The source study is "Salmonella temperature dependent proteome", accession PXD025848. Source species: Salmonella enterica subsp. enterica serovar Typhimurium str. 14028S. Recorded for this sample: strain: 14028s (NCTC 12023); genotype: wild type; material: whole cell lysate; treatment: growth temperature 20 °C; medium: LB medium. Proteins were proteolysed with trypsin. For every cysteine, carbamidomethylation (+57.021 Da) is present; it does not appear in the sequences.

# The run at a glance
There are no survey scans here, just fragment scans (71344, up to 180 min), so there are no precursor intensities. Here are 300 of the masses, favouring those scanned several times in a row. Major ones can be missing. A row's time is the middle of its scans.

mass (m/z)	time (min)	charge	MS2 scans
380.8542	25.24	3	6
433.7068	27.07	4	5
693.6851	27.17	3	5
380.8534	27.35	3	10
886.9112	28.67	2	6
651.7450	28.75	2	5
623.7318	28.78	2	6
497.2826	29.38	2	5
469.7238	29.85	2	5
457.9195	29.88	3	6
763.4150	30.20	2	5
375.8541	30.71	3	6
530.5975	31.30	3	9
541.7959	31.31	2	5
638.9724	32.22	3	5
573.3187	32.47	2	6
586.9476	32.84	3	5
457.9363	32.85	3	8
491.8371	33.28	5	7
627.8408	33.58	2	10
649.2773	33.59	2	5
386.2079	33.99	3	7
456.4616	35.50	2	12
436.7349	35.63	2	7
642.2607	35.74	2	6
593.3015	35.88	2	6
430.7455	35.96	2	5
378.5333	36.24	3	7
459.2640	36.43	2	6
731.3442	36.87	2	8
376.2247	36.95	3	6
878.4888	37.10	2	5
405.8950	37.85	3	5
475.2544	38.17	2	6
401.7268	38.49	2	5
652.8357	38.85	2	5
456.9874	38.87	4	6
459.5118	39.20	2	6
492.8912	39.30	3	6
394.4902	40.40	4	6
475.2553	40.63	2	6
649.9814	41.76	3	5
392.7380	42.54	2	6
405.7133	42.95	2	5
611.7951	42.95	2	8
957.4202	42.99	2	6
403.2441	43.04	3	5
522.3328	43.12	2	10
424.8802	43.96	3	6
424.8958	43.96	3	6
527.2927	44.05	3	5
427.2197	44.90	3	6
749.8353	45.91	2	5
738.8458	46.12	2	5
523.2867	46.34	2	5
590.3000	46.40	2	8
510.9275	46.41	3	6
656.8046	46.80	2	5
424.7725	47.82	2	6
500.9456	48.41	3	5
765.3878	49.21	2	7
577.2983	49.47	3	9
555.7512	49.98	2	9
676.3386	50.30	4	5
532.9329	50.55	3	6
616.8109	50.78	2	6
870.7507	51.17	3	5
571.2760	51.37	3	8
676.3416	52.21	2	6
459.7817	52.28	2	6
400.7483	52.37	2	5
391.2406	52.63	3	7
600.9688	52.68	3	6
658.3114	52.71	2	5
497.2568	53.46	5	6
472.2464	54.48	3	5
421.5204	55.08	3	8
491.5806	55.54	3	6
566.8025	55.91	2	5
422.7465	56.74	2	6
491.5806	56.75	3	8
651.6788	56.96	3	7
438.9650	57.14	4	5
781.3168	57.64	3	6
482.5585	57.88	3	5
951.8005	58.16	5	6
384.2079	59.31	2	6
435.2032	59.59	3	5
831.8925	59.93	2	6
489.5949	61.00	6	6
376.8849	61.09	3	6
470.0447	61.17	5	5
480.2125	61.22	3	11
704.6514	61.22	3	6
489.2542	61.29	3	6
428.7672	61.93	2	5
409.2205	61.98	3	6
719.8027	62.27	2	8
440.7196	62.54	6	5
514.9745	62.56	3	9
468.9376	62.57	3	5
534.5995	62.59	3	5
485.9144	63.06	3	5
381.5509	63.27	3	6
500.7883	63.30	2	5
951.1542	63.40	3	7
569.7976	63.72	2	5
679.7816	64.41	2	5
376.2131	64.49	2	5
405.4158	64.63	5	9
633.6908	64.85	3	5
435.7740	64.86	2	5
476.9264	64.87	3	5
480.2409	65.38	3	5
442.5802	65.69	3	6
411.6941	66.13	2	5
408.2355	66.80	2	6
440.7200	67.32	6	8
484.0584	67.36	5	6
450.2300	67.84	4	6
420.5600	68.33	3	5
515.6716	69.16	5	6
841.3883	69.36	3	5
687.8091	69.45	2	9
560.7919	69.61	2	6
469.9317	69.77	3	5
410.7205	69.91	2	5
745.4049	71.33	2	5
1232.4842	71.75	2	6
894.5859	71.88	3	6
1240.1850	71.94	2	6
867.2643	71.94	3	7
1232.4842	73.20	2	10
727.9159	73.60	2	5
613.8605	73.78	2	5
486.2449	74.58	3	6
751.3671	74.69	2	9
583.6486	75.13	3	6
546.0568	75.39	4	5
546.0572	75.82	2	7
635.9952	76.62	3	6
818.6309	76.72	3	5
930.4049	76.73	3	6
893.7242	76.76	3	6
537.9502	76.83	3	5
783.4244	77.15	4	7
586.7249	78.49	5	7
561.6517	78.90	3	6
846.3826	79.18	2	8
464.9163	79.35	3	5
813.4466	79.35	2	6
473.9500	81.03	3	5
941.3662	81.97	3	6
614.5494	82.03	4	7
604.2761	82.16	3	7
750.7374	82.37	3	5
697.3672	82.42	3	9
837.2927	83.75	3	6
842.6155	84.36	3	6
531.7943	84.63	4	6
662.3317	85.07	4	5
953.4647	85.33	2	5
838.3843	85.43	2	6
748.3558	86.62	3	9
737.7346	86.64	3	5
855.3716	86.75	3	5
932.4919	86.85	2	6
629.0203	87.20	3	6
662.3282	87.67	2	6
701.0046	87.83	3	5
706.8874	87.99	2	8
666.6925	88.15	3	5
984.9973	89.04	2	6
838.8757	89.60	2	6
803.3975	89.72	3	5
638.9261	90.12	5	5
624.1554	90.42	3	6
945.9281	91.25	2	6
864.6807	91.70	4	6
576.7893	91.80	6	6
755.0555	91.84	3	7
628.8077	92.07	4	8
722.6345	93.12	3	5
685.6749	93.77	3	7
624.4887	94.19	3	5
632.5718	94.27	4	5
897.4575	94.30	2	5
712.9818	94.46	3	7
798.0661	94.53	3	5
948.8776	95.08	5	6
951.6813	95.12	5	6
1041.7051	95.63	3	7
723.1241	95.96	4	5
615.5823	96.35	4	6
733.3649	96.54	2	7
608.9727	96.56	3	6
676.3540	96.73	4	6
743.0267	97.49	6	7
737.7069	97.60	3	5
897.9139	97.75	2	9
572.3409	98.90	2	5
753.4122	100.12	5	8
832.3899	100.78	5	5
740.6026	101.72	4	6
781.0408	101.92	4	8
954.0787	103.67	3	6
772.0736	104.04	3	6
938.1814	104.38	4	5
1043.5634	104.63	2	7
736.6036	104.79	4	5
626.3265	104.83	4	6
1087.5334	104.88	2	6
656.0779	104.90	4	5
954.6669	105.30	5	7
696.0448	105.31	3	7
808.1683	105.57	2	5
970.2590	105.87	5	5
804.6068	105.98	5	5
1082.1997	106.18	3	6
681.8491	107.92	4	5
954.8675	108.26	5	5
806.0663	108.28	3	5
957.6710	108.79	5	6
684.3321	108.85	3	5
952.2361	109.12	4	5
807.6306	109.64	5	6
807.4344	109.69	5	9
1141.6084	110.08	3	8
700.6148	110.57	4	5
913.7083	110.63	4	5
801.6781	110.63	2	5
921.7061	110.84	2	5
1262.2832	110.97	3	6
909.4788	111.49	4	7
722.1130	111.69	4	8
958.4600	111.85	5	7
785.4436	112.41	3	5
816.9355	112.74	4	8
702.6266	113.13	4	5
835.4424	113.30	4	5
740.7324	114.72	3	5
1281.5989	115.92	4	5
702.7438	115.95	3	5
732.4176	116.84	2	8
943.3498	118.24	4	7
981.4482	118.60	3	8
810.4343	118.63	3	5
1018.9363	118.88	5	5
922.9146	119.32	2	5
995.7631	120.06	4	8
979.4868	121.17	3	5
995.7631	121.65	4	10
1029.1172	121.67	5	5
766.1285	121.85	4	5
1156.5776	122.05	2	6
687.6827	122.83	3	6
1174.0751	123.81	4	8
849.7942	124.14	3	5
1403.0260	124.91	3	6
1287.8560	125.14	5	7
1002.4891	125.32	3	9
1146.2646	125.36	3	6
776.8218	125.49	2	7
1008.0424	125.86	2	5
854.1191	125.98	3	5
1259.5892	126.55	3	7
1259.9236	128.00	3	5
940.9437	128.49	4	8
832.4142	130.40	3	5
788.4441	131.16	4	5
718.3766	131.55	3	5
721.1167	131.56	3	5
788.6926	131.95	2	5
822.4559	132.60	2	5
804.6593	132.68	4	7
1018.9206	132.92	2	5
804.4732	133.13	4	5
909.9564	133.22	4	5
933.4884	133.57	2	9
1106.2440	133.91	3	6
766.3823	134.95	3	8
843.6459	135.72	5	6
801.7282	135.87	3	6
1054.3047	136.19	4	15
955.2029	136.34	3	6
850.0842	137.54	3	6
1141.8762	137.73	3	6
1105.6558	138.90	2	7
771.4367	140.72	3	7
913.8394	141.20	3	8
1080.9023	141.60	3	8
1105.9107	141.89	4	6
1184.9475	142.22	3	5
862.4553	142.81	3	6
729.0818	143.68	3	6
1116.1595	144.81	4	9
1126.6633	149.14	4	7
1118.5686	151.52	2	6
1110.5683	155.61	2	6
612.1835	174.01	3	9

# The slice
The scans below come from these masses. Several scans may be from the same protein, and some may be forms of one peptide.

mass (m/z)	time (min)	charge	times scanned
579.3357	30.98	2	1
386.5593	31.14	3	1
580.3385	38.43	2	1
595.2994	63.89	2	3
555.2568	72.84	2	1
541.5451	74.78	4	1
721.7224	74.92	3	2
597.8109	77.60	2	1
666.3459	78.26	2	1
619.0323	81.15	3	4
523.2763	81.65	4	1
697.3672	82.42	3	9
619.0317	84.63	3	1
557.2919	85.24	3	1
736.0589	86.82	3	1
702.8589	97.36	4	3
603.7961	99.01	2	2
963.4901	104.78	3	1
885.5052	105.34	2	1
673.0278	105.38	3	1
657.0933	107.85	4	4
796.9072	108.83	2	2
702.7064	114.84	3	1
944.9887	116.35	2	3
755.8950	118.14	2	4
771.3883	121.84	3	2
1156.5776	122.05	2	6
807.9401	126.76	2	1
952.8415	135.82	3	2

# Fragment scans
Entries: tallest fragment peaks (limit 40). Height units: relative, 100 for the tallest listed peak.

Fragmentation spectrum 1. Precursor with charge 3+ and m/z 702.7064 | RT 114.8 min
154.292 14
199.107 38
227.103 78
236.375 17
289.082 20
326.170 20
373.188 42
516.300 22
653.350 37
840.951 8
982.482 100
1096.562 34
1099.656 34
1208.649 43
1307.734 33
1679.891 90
Interpreted peaks:
199.107,a2
227.103,b2
326.170,b3
373.188,int. PFQ
516.300,y4
653.350,y5
982.482,y8
1208.649,y10
1307.734,y11
1679.891,y14
Match: PEVTPFQVLIVDDHPLMR (confidence 0.90)
Source protein: Transcriptional regulator NarP (narP, A0A0F6B3X5)

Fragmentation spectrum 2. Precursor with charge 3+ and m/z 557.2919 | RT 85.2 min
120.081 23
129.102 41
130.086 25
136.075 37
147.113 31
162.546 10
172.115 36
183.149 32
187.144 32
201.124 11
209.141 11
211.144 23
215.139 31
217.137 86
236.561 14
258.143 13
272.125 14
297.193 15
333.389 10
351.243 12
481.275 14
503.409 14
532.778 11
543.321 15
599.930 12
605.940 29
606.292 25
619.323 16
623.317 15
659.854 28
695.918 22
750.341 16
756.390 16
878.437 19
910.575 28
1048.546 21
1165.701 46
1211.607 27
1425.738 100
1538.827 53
Interpreted peaks:
129.102,y1-H2O
130.086,y1-NH3
136.075,imm(Y)
147.113,y1
187.144,int. IT-CO
215.139,int. IT
217.137,a2
750.341,y6
878.437,y7
1048.546,y9
1211.607,y10
1425.738,y12
1538.827,y13
Match: MITLYGIKNCDTIK (confidence 0.90)
Source protein: ArsC family reductase (yffB, A0A0F6B4N6)

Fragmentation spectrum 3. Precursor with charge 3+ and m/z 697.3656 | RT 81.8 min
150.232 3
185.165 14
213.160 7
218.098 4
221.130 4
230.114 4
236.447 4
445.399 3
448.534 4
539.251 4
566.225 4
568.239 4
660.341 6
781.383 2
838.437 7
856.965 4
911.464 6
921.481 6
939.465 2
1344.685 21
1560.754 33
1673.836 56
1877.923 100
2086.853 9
Interpreted peaks:
185.165,a2
213.160,b2
939.465,y18++
1344.685,y13
1560.754,y15
1673.836,y16
1877.923,y18
Match: VLGFITDAGGRTSHTSIMAR (confidence 0.60)
Source protein: Phosphoenolpyruvate-protein phosphotransferase (ptsI, P0A249), if the peptide is right

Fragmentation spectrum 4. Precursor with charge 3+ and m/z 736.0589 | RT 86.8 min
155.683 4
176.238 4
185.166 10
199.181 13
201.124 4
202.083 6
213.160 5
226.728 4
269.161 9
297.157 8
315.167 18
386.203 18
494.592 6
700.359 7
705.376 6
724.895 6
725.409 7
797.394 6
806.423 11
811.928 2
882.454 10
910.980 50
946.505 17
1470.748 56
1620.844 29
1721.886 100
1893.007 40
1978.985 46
Interpreted peaks:
201.124,int. VT
202.083,b2
297.157,b3-H2O
315.167,b3
386.203,b4
724.895,y13++
910.980,y17++
946.505,y18++
1620.844,y15
1721.886,y16
Match: [Carbamyl]-GTLAVTGDAFSRQESGVALRK (confidence 0.35)
Source protein: L-cystine-binding protein TcyJ (fliY, A0A0F6B2T6), if the peptide is right

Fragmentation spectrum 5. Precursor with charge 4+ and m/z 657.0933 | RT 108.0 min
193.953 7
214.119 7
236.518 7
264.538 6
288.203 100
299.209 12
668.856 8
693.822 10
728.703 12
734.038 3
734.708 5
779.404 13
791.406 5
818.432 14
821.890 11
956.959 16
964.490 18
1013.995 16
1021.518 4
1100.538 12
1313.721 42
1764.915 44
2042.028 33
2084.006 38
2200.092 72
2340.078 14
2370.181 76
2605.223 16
Interpreted peaks:
214.119,int. GVG
288.203,y2
734.038,y18+++
779.404,b14-NH3++
818.432,y13++
964.490,y15++
1021.518,y16++
1100.538,y18++
1764.915,y14
2042.028,y16
2200.092,y18
2370.181,y20
Match: VGVGLGTNYEEWLRQHVQGVDIR (confidence 0.90)
Source protein: L-cystine-binding protein TcyJ (fliY, A0A0F6B2T6)

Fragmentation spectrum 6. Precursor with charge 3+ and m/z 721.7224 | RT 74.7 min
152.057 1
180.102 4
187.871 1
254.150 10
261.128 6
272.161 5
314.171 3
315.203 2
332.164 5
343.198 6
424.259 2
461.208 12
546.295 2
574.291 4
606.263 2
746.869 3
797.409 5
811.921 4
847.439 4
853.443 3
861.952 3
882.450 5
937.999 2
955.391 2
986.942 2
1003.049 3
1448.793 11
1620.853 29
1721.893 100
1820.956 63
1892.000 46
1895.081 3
Interpreted peaks:
254.150,b3-H2O
272.161,b3
315.203,a4
343.198,b4
424.259,b5-H2O
937.999,y18-NH3++
1003.049,y19++
1448.793,y13
1620.853,y15
1721.893,y16
1820.956,y17
1892.000,y18
Match: GTLAVTGDAFSRQESGVALRK (confidence 0.90)
Source protein: L-cystine-binding protein TcyJ (fliY, A0A0F6B2T6)

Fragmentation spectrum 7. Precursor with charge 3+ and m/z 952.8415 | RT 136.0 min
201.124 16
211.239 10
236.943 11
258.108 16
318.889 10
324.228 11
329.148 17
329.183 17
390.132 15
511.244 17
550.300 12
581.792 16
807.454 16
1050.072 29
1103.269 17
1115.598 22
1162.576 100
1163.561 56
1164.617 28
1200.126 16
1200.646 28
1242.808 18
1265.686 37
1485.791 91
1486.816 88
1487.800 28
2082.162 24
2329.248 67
Interpreted peaks:
201.124,b2
324.228,int. PIL
329.148,int. QEA
329.183,b3
390.132,int. MEE
511.244,b5-H2O
581.792,y10++
807.454,y14++
1162.576,y10
1164.617,y20++
1485.791,y13
Match: SLQEAVMEEIIKPILPSEWLNTSTK (confidence 0.90)
Source protein: S-adenosylmethionine synthase (metK, P66764)

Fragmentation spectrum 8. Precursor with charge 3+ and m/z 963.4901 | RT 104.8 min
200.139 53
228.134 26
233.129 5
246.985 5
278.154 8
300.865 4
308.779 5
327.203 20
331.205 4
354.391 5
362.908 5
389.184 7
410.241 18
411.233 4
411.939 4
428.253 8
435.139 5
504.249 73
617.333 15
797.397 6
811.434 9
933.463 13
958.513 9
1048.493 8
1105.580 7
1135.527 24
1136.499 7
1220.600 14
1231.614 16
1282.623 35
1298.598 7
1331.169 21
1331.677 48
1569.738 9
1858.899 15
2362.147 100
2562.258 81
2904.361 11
Interpreted peaks:
200.139,a2
228.134,b2
278.154,y2
327.203,b3
389.184,y3-H2O
410.241,b4-H2O
428.253,b4
504.249,y4
617.333,y5
1331.169,y24++
1331.677,y24++ 13C
2362.147,y21
2562.258,y23
Match: NIVTVGDDIETRSNIQCGSVLLPEMK (confidence 0.90)
Source protein: Metalloprotease PmbA (pmbA, A0A0F6BAW1)
Probable second peptide in the scan: RALEGGINFFDTANSYSDGSSEEIVGR/3 at m/z 964.46, with y9 933.463, b9 958.513, y10 1048.493, b10 1105.580, y11 1135.527, b11 1220.600

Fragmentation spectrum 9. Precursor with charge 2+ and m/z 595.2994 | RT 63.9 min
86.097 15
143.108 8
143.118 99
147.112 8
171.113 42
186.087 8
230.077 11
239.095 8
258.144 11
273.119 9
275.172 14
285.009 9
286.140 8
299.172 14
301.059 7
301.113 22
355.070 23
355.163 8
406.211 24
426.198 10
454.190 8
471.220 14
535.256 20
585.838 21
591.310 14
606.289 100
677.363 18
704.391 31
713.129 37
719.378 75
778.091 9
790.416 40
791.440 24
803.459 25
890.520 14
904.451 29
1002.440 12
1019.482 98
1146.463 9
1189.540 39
Interpreted peaks:
86.097,imm(L/I)
143.118,a2
147.112,y1
171.113,b2
186.087,int. NA
230.077,int. DN
258.144,a3
275.172,y2
286.140,b3
299.172,int. NAI
301.113,int. DNA
406.211,y3
454.190,b5-NH3
471.220,b5
535.256,y4
606.289,y5
719.378,y6
790.416,y7
904.451,y8
1019.482,y9
Match: AVDNAIAEMQK (confidence 0.99)
Source protein: L-cystine-binding protein TcyJ (fliY, A0A0F6B2T6)

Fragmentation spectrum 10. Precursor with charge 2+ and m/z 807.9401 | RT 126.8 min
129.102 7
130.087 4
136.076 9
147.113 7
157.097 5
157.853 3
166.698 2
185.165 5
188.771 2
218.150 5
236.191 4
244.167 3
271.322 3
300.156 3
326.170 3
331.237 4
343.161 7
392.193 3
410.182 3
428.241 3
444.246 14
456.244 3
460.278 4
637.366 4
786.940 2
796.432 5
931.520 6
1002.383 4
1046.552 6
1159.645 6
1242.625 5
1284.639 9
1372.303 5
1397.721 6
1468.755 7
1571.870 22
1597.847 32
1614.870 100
Interpreted peaks:
129.102,y1-H2O
130.087,y1-NH3
147.113,y1
218.150,y2
331.237,y3
460.278,y4
1284.639,b12
1397.721,b13
1468.755,b14
1614.870,precursor
Match: AVQEQVATEKAELAK (confidence 0.90)
Source protein: Phosphoenolpyruvate-protein phosphotransferase (ptsI, P0A249)

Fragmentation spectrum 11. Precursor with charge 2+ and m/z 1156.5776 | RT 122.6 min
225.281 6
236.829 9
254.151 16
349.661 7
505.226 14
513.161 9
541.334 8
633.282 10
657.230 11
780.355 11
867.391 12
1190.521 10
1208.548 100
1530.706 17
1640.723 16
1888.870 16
Interpreted peaks:
254.151,b3-H2O
505.226,y5
541.334,b6
633.282,y6
780.355,y7
867.391,y8
1208.548,y11
1640.723,y15-H2O
Match: GTLLVGLEGTYPPFSFQGEDGK (confidence 0.90)
Source protein: L-cystine-binding protein TcyJ (fliY, A0A0F6B2T6)

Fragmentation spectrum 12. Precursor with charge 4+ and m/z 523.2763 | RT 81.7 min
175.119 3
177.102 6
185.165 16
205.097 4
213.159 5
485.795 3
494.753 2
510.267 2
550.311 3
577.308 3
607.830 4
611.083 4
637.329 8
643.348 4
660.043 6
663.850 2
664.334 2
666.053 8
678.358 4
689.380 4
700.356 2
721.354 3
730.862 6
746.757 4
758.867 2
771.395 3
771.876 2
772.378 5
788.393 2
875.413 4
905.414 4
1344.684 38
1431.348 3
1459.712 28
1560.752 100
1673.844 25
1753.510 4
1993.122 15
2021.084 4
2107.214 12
Interpreted peaks:
175.119,y1
177.102,int. GF-CO
185.165,a2
205.097,int. GF
213.159,b2
577.308,y5
637.329,y12++
663.850,y13-H2O++
664.334,y19+++
678.358,y6
721.354,y14-H2O++
771.876,y15-H2O++
772.378,y15-NH3++
1344.684,y13
1459.712,y14
1560.752,y15
1673.844,y16
Match: VLGFITDAGGRTSHTSIMAR (confidence 0.99)
Source protein: Phosphoenolpyruvate-protein phosphotransferase (ptsI, P0A249)

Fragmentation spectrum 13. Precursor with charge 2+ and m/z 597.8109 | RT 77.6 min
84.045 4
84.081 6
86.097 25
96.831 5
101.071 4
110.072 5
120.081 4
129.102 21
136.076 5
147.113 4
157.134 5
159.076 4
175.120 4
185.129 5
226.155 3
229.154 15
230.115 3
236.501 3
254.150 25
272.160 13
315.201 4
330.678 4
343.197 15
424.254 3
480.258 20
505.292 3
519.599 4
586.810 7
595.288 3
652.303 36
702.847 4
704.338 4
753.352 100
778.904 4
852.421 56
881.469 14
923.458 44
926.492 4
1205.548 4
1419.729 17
Relative to scan 6, the neutral mass is about 968.54 Da lighter. Recurring here: that scan's b3 and b4. Shifted by that mass: scan 6's y13 to 480.258 (y4 here), y15 to 652.303 (y6 here), y16 to 753.352 (y7 here), y17 to 852.421 (y8 here), y18 to 923.458 (y9 here).
Interpreted peaks:
86.097,imm(L/I)
120.081,imm(F)
157.134,int. LA-CO
159.076,b2
175.120,y1
185.129,int. LA
254.150,b3-H2O
272.160,b3
315.201,a4
343.197,b4
424.254,b5-H2O
480.258,y4
595.288,y5
652.303,y6
753.352,y7
852.421,y8
923.458,y9
Match: GTLAVTGDAFSR (confidence 0.99)
Source protein: L-cystine-binding protein TcyJ (fliY, A0A0F6B2T6)

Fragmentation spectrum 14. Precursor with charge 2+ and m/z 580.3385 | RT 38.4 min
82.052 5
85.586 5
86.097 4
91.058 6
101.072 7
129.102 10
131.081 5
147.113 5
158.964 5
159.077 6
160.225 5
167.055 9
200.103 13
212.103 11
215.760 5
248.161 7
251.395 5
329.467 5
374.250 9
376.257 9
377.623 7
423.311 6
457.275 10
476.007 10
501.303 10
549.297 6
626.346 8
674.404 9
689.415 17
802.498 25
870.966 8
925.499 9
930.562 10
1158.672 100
Interpreted peaks:
86.097,imm(L/I)
101.072,imm(Q)
129.102,y1-H2O
131.081,a2
147.113,y1
159.077,b2
212.103,b3-H2O
248.161,y2
376.257,y3
457.275,y8-NH3++
501.303,y9++
689.415,y6
802.498,y7
930.562,y8
Match: ASAQLEAIKTK (confidence 0.99)
Source protein: Phosphoenolpyruvate-protein phosphotransferase (ptsI, P0A249)

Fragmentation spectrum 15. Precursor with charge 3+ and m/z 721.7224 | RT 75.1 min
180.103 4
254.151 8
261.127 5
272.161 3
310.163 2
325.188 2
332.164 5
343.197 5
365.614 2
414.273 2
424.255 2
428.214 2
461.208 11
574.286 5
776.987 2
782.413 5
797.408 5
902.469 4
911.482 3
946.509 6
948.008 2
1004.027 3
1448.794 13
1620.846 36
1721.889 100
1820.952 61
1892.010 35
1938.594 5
The same precursor as scan 6 and at about the same time. Shared peaks include scan 6's b3, b4, y13, y15, y16, y17 and y18.
Interpreted peaks:
254.151,b3-H2O
272.161,b3
325.188,b4-H2O
343.197,b4
424.255,b5-H2O
782.413,y14++
902.469,y17-NH3++
946.509,y18++
1448.794,y13
1620.846,y15
1721.889,y16
1820.952,y17
1892.010,y18
Match: GTLAVTGDAFSRQESGVALRK (confidence 0.90)
Source protein: L-cystine-binding protein TcyJ (fliY, A0A0F6B2T6)

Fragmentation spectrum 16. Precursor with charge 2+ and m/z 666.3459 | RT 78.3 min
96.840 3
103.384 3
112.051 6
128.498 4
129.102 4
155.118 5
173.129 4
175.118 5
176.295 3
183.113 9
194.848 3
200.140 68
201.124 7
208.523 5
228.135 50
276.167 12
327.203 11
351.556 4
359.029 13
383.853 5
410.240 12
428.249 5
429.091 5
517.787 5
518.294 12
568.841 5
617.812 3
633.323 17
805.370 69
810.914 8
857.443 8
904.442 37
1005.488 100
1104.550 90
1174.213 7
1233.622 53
Compared with scan 8, the neutral mass is about 1556.77 Da lighter. Recurring here: that scan's b2, b3 and b4. Moved by the same mass: that scan's y21 to 805.370 (y7 here), y23 to 1005.488 (y9 here).
Interpreted peaks:
173.129,int. VT-CO
175.118,y1
183.113,int. VT-H2O
200.140,a2
201.124,int. VT
228.135,b2
276.167,y2
327.203,b3
410.240,b4-H2O
428.249,b4
518.294,y4
633.323,y5
805.370,y7
904.442,y8
1005.488,y9
1104.550,y10
Match: NIVTVGDDIETR (confidence 0.99)
Source protein: Metalloprotease PmbA (pmbA, A0A0F6BAW1)

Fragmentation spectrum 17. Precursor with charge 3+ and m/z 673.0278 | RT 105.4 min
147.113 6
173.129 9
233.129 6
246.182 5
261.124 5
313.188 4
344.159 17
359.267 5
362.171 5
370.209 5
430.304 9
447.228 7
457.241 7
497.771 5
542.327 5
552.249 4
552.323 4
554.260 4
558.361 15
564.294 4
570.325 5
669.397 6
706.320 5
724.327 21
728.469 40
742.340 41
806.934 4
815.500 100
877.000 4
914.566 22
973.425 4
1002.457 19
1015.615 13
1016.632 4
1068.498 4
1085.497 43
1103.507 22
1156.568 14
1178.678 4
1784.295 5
Interpreted peaks:
147.113,y1
233.129,int. PY-CO
246.182,y2
261.124,int. PY
313.188,int. IQA
344.159,int. TPY-H2O
359.267,y3
362.171,int. TPY
370.209,int. GIQA
430.304,y4
554.260,b4
558.361,y5
724.327,b6-H2O
728.469,y7
742.340,b6
815.500,y8
914.566,y9
1002.457,b8
1015.615,y10
1085.497,b9-H2O
1103.507,b9
1178.678,y11
Match: KYDFSTPYTVSGIQALVK (confidence 0.99)
Source protein: L-cystine-binding protein TcyJ (fliY, A0A0F6B2T6)

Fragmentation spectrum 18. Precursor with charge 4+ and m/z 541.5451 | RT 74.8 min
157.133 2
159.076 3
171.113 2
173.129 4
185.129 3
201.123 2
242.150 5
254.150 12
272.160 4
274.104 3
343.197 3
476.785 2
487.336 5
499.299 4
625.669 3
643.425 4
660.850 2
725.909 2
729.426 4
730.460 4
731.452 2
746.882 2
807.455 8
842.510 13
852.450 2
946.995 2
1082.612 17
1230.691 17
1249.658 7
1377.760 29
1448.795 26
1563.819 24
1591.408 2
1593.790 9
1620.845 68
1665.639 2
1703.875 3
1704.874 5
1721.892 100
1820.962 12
Same neutral mass as scan 6, in a different charge state and at about the same time. The peaks in common include that scan's b3, b4, y13, y15, y16 and y17.
Interpreted peaks:
157.133,int. LA-CO
159.076,b2
171.113,int. AV
173.129,int. VT-CO
185.129,int. LA
201.123,int. VT
254.150,b3-H2O
272.160,b3
274.104,int. TGD
343.197,b4
487.336,y4
643.425,y6
730.460,y7
852.450,y16-H2O++
1230.691,y11
1377.760,y12
1448.795,y13
1563.819,y14
1620.845,y15
1703.875,y16-H2O
1704.874,y16-NH3
1721.892,y16
1820.962,y17
Match: GTLAVTGDAFSRQESGVALRK (confidence 0.99)
Source protein: L-cystine-binding protein TcyJ (fliY, A0A0F6B2T6)

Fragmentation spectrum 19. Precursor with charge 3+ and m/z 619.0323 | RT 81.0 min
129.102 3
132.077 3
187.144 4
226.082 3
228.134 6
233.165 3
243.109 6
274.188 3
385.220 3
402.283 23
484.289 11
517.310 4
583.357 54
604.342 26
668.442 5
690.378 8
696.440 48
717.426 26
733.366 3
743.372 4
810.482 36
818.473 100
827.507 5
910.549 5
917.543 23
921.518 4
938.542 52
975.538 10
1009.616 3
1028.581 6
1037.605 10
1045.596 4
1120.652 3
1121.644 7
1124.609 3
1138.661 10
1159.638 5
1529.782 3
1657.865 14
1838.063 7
Interpreted peaks:
129.102,y1-H2O
228.134,int. IN
243.109,int. NQ
385.220,b3
402.283,y3
484.289,b4
517.310,y4
583.357,b5
604.342,y5
668.442,a6
696.440,b6
717.426,y6
810.482,b7
818.473,y7
910.549,a8
917.543,y8
921.518,b8-NH3
938.542,b8
1009.616,a9
1028.581,y9-NH3
1037.605,b9
1045.596,y9
1120.652,b10-H2O
1138.661,b10
1159.638,y10
Match: RIDVVINQVTISDVRK (confidence 0.99)
Source protein: L-cystine-binding protein TcyJ (fliY, A0A0F6B2T6)

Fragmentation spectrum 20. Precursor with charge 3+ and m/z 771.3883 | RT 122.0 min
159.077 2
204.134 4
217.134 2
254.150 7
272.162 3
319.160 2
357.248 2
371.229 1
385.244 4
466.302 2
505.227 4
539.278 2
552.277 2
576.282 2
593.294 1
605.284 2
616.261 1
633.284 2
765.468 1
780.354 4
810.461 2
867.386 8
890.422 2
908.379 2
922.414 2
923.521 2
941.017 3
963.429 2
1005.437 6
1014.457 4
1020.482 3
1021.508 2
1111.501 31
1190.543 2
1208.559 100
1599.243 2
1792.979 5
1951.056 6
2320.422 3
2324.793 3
The same neutral mass as scan 11, in a different charge state. Shared peaks include that scan's y5, y6, y7, y8 and y11.
Interpreted peaks:
159.077,b2
204.134,y2
254.150,b3-H2O
272.162,b3
319.160,y3
357.248,a4
385.244,b4
466.302,b5-H2O
505.227,y5
576.282,int. PPFSF
616.261,y6-NH3
633.284,y6
780.354,y7
867.386,y8
923.521,b10-H2O
1014.457,y9
1111.501,y10
1190.543,y11-H2O
1208.559,y11
Match: GTLLVGLEGTYPPFSFQGEDGK (confidence 0.99)
Source protein: L-cystine-binding protein TcyJ (fliY, A0A0F6B2T6)

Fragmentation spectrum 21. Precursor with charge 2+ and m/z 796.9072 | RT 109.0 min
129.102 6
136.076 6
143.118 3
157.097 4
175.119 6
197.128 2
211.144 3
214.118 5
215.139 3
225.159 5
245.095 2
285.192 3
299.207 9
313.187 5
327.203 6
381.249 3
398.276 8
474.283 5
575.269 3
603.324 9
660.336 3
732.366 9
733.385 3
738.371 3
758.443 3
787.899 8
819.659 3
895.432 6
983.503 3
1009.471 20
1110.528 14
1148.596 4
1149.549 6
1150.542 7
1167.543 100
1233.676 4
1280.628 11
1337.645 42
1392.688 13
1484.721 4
Compared with scan 5, the neutral mass is about 1032.54 Da lighter. Shifted by that mass: scan 5's y14 to 732.366 (y5 here), y16 to 1009.471 (y7 here), y18 to 1167.543 (y9 here), y20 to 1337.645 (y11 here).
Interpreted peaks:
129.102,a2
136.076,imm(Y)
157.097,b2
175.119,y1
214.118,int. GVG
285.192,a4
313.187,b4
327.203,int. GVGL
474.283,y3
575.269,y9-H2O++
603.324,y4
732.366,y5
738.371,y13-H2O++
787.899,precursor-H2O++
895.432,y6
1009.471,y7
1110.528,y8
1167.543,y9
1280.628,y10
1337.645,y11
Match: VGVGLGTNYEEWLR (confidence 0.99)
Source protein: L-cystine-binding protein TcyJ (fliY, A0A0F6B2T6)

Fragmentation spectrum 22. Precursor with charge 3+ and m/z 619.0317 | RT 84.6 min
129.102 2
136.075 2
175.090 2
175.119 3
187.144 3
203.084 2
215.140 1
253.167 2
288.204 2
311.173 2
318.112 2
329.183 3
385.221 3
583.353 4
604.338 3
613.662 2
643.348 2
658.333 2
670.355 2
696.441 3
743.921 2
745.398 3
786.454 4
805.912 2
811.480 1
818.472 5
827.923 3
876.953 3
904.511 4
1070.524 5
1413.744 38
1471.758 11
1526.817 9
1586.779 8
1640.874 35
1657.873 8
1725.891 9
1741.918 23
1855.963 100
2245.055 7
The same precursor as scan 19, but 4 min later. The peaks in common include scan 19's b3, b5, b6, y5 and y7.
Interpreted peaks:
129.102,y1-H2O
253.167,b2-NH3
385.221,b3
583.353,b5
604.338,y5
696.441,b6
818.472,y7
Match: RIDVVINQVTISDVRK (confidence 0.90)
Source protein: L-cystine-binding protein TcyJ (fliY, A0A0F6B2T6)

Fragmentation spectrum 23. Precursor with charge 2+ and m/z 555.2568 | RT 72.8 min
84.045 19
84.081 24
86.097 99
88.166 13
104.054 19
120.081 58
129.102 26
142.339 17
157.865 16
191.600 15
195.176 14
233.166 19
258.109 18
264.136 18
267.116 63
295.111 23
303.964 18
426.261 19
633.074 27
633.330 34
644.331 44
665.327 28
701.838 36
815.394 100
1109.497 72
Interpreted peaks: nothing assigned
Match: unassigned

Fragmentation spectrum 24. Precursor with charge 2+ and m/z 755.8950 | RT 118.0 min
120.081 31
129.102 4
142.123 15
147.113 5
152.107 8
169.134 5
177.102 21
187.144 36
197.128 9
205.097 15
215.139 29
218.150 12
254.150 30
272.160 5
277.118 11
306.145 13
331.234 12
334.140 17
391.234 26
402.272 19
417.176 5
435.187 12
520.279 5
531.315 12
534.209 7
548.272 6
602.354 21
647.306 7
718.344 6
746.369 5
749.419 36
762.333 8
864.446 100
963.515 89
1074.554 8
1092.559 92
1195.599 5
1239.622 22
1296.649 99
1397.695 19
Interpreted peaks:
120.081,imm(F)
129.102,y1-H2O
147.113,y1
177.102,int. GF-CO
187.144,a2
197.128,b2-H2O
205.097,int. GF
215.139,b2
218.150,y2
254.150,b3-H2O
272.160,b3
277.118,int. FE
306.145,int. TGF
331.234,y3
334.140,int. GFE
402.272,y4
435.187,int. TGFE
520.279,a5
531.315,y5
548.272,b5
602.354,y6
749.419,y7
864.446,y8
963.515,y9
1074.554,y10-H2O
1092.559,y10
1239.622,y11
1296.649,y12
1397.695,y13
Match: LTGFEVDFAEALAK (confidence 0.99)
Source protein: L-cystine-binding protein TcyJ (fliY, A0A0F6B2T6)

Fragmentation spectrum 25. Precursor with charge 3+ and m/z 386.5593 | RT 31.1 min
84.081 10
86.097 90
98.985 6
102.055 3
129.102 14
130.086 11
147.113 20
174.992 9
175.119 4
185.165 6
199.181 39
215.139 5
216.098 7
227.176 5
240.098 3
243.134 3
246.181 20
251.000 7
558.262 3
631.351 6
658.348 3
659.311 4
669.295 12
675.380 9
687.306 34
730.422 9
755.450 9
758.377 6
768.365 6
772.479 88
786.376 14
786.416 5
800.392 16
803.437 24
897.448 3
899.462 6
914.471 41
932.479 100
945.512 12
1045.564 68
Interpreted peaks:
84.081,imm(K-NH3)
86.097,imm(L/I)
102.055,imm(E)
129.102,y1-H2O
130.086,y1-NH3
147.113,y1
185.165,a2
631.351,y5
730.422,y6
945.512,y8
Match: VISQVEAQRK (confidence 0.90)
Source protein: Metalloprotease PmbA (pmbA, A0A0F6BAW1)

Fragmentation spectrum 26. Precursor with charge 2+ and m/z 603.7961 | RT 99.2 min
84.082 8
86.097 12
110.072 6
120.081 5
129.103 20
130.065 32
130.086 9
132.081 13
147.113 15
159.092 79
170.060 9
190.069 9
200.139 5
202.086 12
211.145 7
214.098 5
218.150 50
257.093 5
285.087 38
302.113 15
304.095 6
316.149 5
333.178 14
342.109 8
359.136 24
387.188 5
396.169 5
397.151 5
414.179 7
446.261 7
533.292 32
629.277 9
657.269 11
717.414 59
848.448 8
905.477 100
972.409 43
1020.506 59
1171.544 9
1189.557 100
Interpreted peaks:
84.082,imm(K-NH3)
86.097,imm(L/I)
129.103,y1-H2O
130.086,y1-NH3
147.113,y1
159.092,imm(W)
200.139,y2-H2O
218.150,y2
302.113,b2
304.095,int. DGM
316.149,y3-NH3
333.178,y3
359.136,b3
387.188,int. ASLD
446.261,y4
533.292,y5
717.414,y7
848.448,y8
905.477,y9
1020.506,y10
Match: WDGMLASLDAK (confidence 0.99)
Source protein: L-cystine-binding protein TcyJ (fliY, A0A0F6B2T6)

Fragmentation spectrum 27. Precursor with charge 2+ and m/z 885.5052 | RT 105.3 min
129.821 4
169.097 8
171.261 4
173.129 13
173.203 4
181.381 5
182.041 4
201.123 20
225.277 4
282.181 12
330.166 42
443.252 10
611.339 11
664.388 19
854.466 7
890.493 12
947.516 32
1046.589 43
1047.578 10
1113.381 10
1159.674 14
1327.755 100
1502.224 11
Interpreted peaks:
169.097,int. PA
173.129,a2
201.123,b2
282.181,int. LPA
330.166,b3
443.252,b4
611.339,b6
664.388,y14++
890.493,y9
947.516,y10
1046.589,y11
1159.674,y12
1327.755,y14
Match: SLELPAIVGTGSVTAQVK (confidence 0.90)
Source protein: Phosphoenolpyruvate-protein phosphotransferase (ptsI, P0A249)

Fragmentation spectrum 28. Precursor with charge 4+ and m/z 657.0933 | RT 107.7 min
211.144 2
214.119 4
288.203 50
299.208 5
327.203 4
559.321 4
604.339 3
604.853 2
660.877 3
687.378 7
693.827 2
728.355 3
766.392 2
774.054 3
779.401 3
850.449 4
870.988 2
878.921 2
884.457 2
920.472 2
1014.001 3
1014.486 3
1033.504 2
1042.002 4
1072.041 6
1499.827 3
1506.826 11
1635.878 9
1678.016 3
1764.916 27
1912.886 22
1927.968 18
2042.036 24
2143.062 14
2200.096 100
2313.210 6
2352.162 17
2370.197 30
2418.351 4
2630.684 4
Same precursor as scan 5 and at about the same time. Recurring here: that scan's y2, y14, y16, y18 and y20.
Interpreted peaks:
214.119,int. GVG
288.203,y2
327.203,int. GVGL
559.321,y5
604.339,y10++
660.877,y11++
687.378,y6
779.401,b14-NH3++
920.472,b16++
1072.041,y17++
1506.826,y12
1635.878,y13
1764.916,y14
1927.968,y15
2042.036,y16
2143.062,y17
2200.096,y18
2313.210,y19
2352.162,y20-H2O
2370.197,y20
Match: VGVGLGTNYEEWLRQHVQGVDIR (confidence 0.99)
Source protein: L-cystine-binding protein TcyJ (fliY, A0A0F6B2T6)

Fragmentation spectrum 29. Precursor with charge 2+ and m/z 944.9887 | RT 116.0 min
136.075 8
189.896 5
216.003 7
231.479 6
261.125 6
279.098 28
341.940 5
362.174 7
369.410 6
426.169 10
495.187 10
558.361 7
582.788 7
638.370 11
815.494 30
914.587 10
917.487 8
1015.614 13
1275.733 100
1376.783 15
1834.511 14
Relative to scan 17, this peptide measures about 128.10 Da lighter. Shared peaks include that scan's y5, y8 and y10. Moved by the same mass: that scan's b4 to 426.169 (b3 here).
Interpreted peaks:
136.075,imm(Y)
261.125,int. PY
279.098,b2
362.174,int. TPY
426.169,b3
495.187,b4-H2O
558.361,y5
638.370,y12++
815.494,y8
1015.614,y10
1275.733,y12
1376.783,y13
Match: YDFSTPYTVSGIQALVK (confidence 0.90)
Source protein: L-cystine-binding protein TcyJ (fliY, A0A0F6B2T6)

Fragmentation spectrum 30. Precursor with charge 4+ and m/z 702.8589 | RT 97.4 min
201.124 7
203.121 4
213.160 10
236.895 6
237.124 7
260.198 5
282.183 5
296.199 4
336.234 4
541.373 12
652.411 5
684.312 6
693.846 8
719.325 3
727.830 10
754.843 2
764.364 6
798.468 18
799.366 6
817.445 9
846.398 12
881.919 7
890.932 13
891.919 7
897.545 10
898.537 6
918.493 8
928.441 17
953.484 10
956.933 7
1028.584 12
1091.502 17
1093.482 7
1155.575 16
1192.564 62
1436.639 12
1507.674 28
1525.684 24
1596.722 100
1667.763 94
Interpreted peaks:
201.124,a2
260.198,y2
282.183,int. PAI
541.373,y5
652.411,y6-NH3
684.312,b13++
719.325,b14-NH3++
727.830,b14++
754.843,b15-NH3++
798.468,y7
881.919,b18-H2O++
890.932,b18++
897.545,y8
1028.584,y9
1436.639,b14-H2O
1507.674,b15-H2O
1525.684,b15
1596.722,b16
1667.763,b17
Match: LDEGHRSGITDADSAAALMVEQPAIIK (confidence 0.90)
Source protein: ArsC family reductase (yffB, A0A0F6B4N6)

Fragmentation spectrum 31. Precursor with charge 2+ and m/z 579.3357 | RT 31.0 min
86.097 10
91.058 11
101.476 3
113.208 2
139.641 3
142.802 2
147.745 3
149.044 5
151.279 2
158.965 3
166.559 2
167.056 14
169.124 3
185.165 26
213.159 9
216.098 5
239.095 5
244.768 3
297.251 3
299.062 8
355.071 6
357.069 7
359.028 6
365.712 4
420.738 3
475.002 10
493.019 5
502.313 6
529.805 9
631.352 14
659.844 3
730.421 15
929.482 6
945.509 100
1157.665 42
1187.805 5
The same neutral mass as scan 25, at another charge and at about the same time. The peaks in common include that scan's y5, y6 and y8.
Interpreted peaks:
86.097,imm(L/I)
185.165,a2
213.159,b2
216.098,int. SQ
365.712,y6++
420.738,y7-H2O++
502.313,y4
529.805,y9++
631.352,y5
730.421,y6
945.509,y8
1157.665,precursor
Match: VISQVEAQRK (confidence 0.99)
Source protein: Metalloprotease PmbA (pmbA, A0A0F6BAW1)

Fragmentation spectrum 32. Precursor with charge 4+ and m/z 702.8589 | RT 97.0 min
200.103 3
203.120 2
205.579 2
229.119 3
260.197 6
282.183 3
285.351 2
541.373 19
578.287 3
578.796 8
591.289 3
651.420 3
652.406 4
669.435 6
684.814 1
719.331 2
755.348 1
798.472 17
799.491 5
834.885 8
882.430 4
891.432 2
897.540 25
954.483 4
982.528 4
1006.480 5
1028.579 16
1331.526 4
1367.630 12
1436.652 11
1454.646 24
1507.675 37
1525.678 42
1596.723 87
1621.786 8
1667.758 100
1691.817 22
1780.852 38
Same precursor as scan 30 and at about the same time. The peaks in common include that scan's b15, b16, b17, y2, y5, y7, y8 and y9.
Interpreted peaks:
229.119,b2
260.197,y2
282.183,int. PAI
541.373,y5
591.289,b11++
652.406,y6-NH3
669.435,y6
798.472,y7
882.430,b18-NH3++
897.540,y8
1028.579,y9
1367.630,b13
1436.652,b14-H2O
1454.646,b14
1507.675,b15-H2O
1525.678,b15
1596.723,b16
1667.758,b17
1780.852,b18
Match: LDEGHRSGITDADSAAALMVEQPAIIK (confidence 0.99)
Source protein: ArsC family reductase (yffB, A0A0F6B4N6)

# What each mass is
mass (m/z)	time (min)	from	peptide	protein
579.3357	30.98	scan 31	VISQVEAQRK	pmbA
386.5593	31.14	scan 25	VISQVEAQRK	pmbA
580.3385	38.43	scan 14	ASAQLEAIKTK	ptsI
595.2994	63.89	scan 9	AVDNAIAEMQK	fliY
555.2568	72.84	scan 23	unknown	-
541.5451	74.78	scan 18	GTLAVTGDAFSRQESGVALRK	fliY
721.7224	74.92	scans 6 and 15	GTLAVTGDAFSRQESGVALRK	fliY
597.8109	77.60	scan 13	GTLAVTGDAFSR	fliY
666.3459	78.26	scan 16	NIVTVGDDIETR	pmbA
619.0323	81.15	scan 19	RIDVVINQVTISDVRK	fliY
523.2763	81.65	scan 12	VLGFITDAGGRTSHTSIMAR	ptsI
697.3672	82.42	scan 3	VLGFITDAGGRTSHTSIMAR (uncertain)	ptsI, if the peptide is right
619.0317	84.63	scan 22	RIDVVINQVTISDVRK	fliY
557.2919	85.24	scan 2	MITLYGIKNCDTIK	yffB
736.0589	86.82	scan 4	[Carbamyl]-GTLAVTGDAFSRQESGVALRK (only a guess)	fliY, if the peptide is right
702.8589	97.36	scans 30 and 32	LDEGHRSGITDADSAAALMVEQPAIIK	yffB
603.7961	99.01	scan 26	WDGMLASLDAK	fliY
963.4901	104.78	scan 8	NIVTVGDDIETRSNIQCGSVLLPEMK	pmbA
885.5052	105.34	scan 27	SLELPAIVGTGSVTAQVK	ptsI
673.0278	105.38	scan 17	KYDFSTPYTVSGIQALVK	fliY
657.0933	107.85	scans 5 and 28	VGVGLGTNYEEWLRQHVQGVDIR	fliY
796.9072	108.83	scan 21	VGVGLGTNYEEWLR	fliY
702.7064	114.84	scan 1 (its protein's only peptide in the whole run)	PEVTPFQVLIVDDHPLMR	narP (rests on one peptide)
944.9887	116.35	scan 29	YDFSTPYTVSGIQALVK	fliY
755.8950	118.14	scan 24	LTGFEVDFAEALAK	fliY
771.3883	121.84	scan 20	GTLLVGLEGTYPPFSFQGEDGK	fliY
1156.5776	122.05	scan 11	GTLLVGLEGTYPPFSFQGEDGK	fliY
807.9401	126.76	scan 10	AVQEQVATEKAELAK	ptsI
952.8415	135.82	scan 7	SLQEAVMEEIIKPILPSEWLNTSTK	metK

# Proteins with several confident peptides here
- Scans 2, 30 and 32: 2 peptides of ArsC family reductase (yffB, A0A0F6B4N6). These scans cover residues 1-14 and 65-91 of its 118 residues.
- Scans 5, 6, 9, 11, 13, 15, 17, 18, 19, 20, 21, 22, 24, 26, 28 and 29: 11 peptides of L-cystine-binding protein TcyJ (fliY, A0A0F6B2T6). These scans cover residues 41-76, 89-115, 117-134, 152-174, 210-230 and 238-248 of its 266 residues. Scan 4 may belong here too.
- Scans 8, 16, 25 and 31: 3 peptides of Metalloprotease PmbA (pmbA, A0A0F6BAW1). These scans cover residues 7-16 and 421-446 of its 450 residues.
- Scans 10, 12, 14 and 27: 4 peptides of Phosphoenolpyruvate-protein phosphotransferase (ptsI, P0A249). These scans cover residues 50-60, 176-213 and 241-255 of its 575 residues. Scan 3 may belong here too.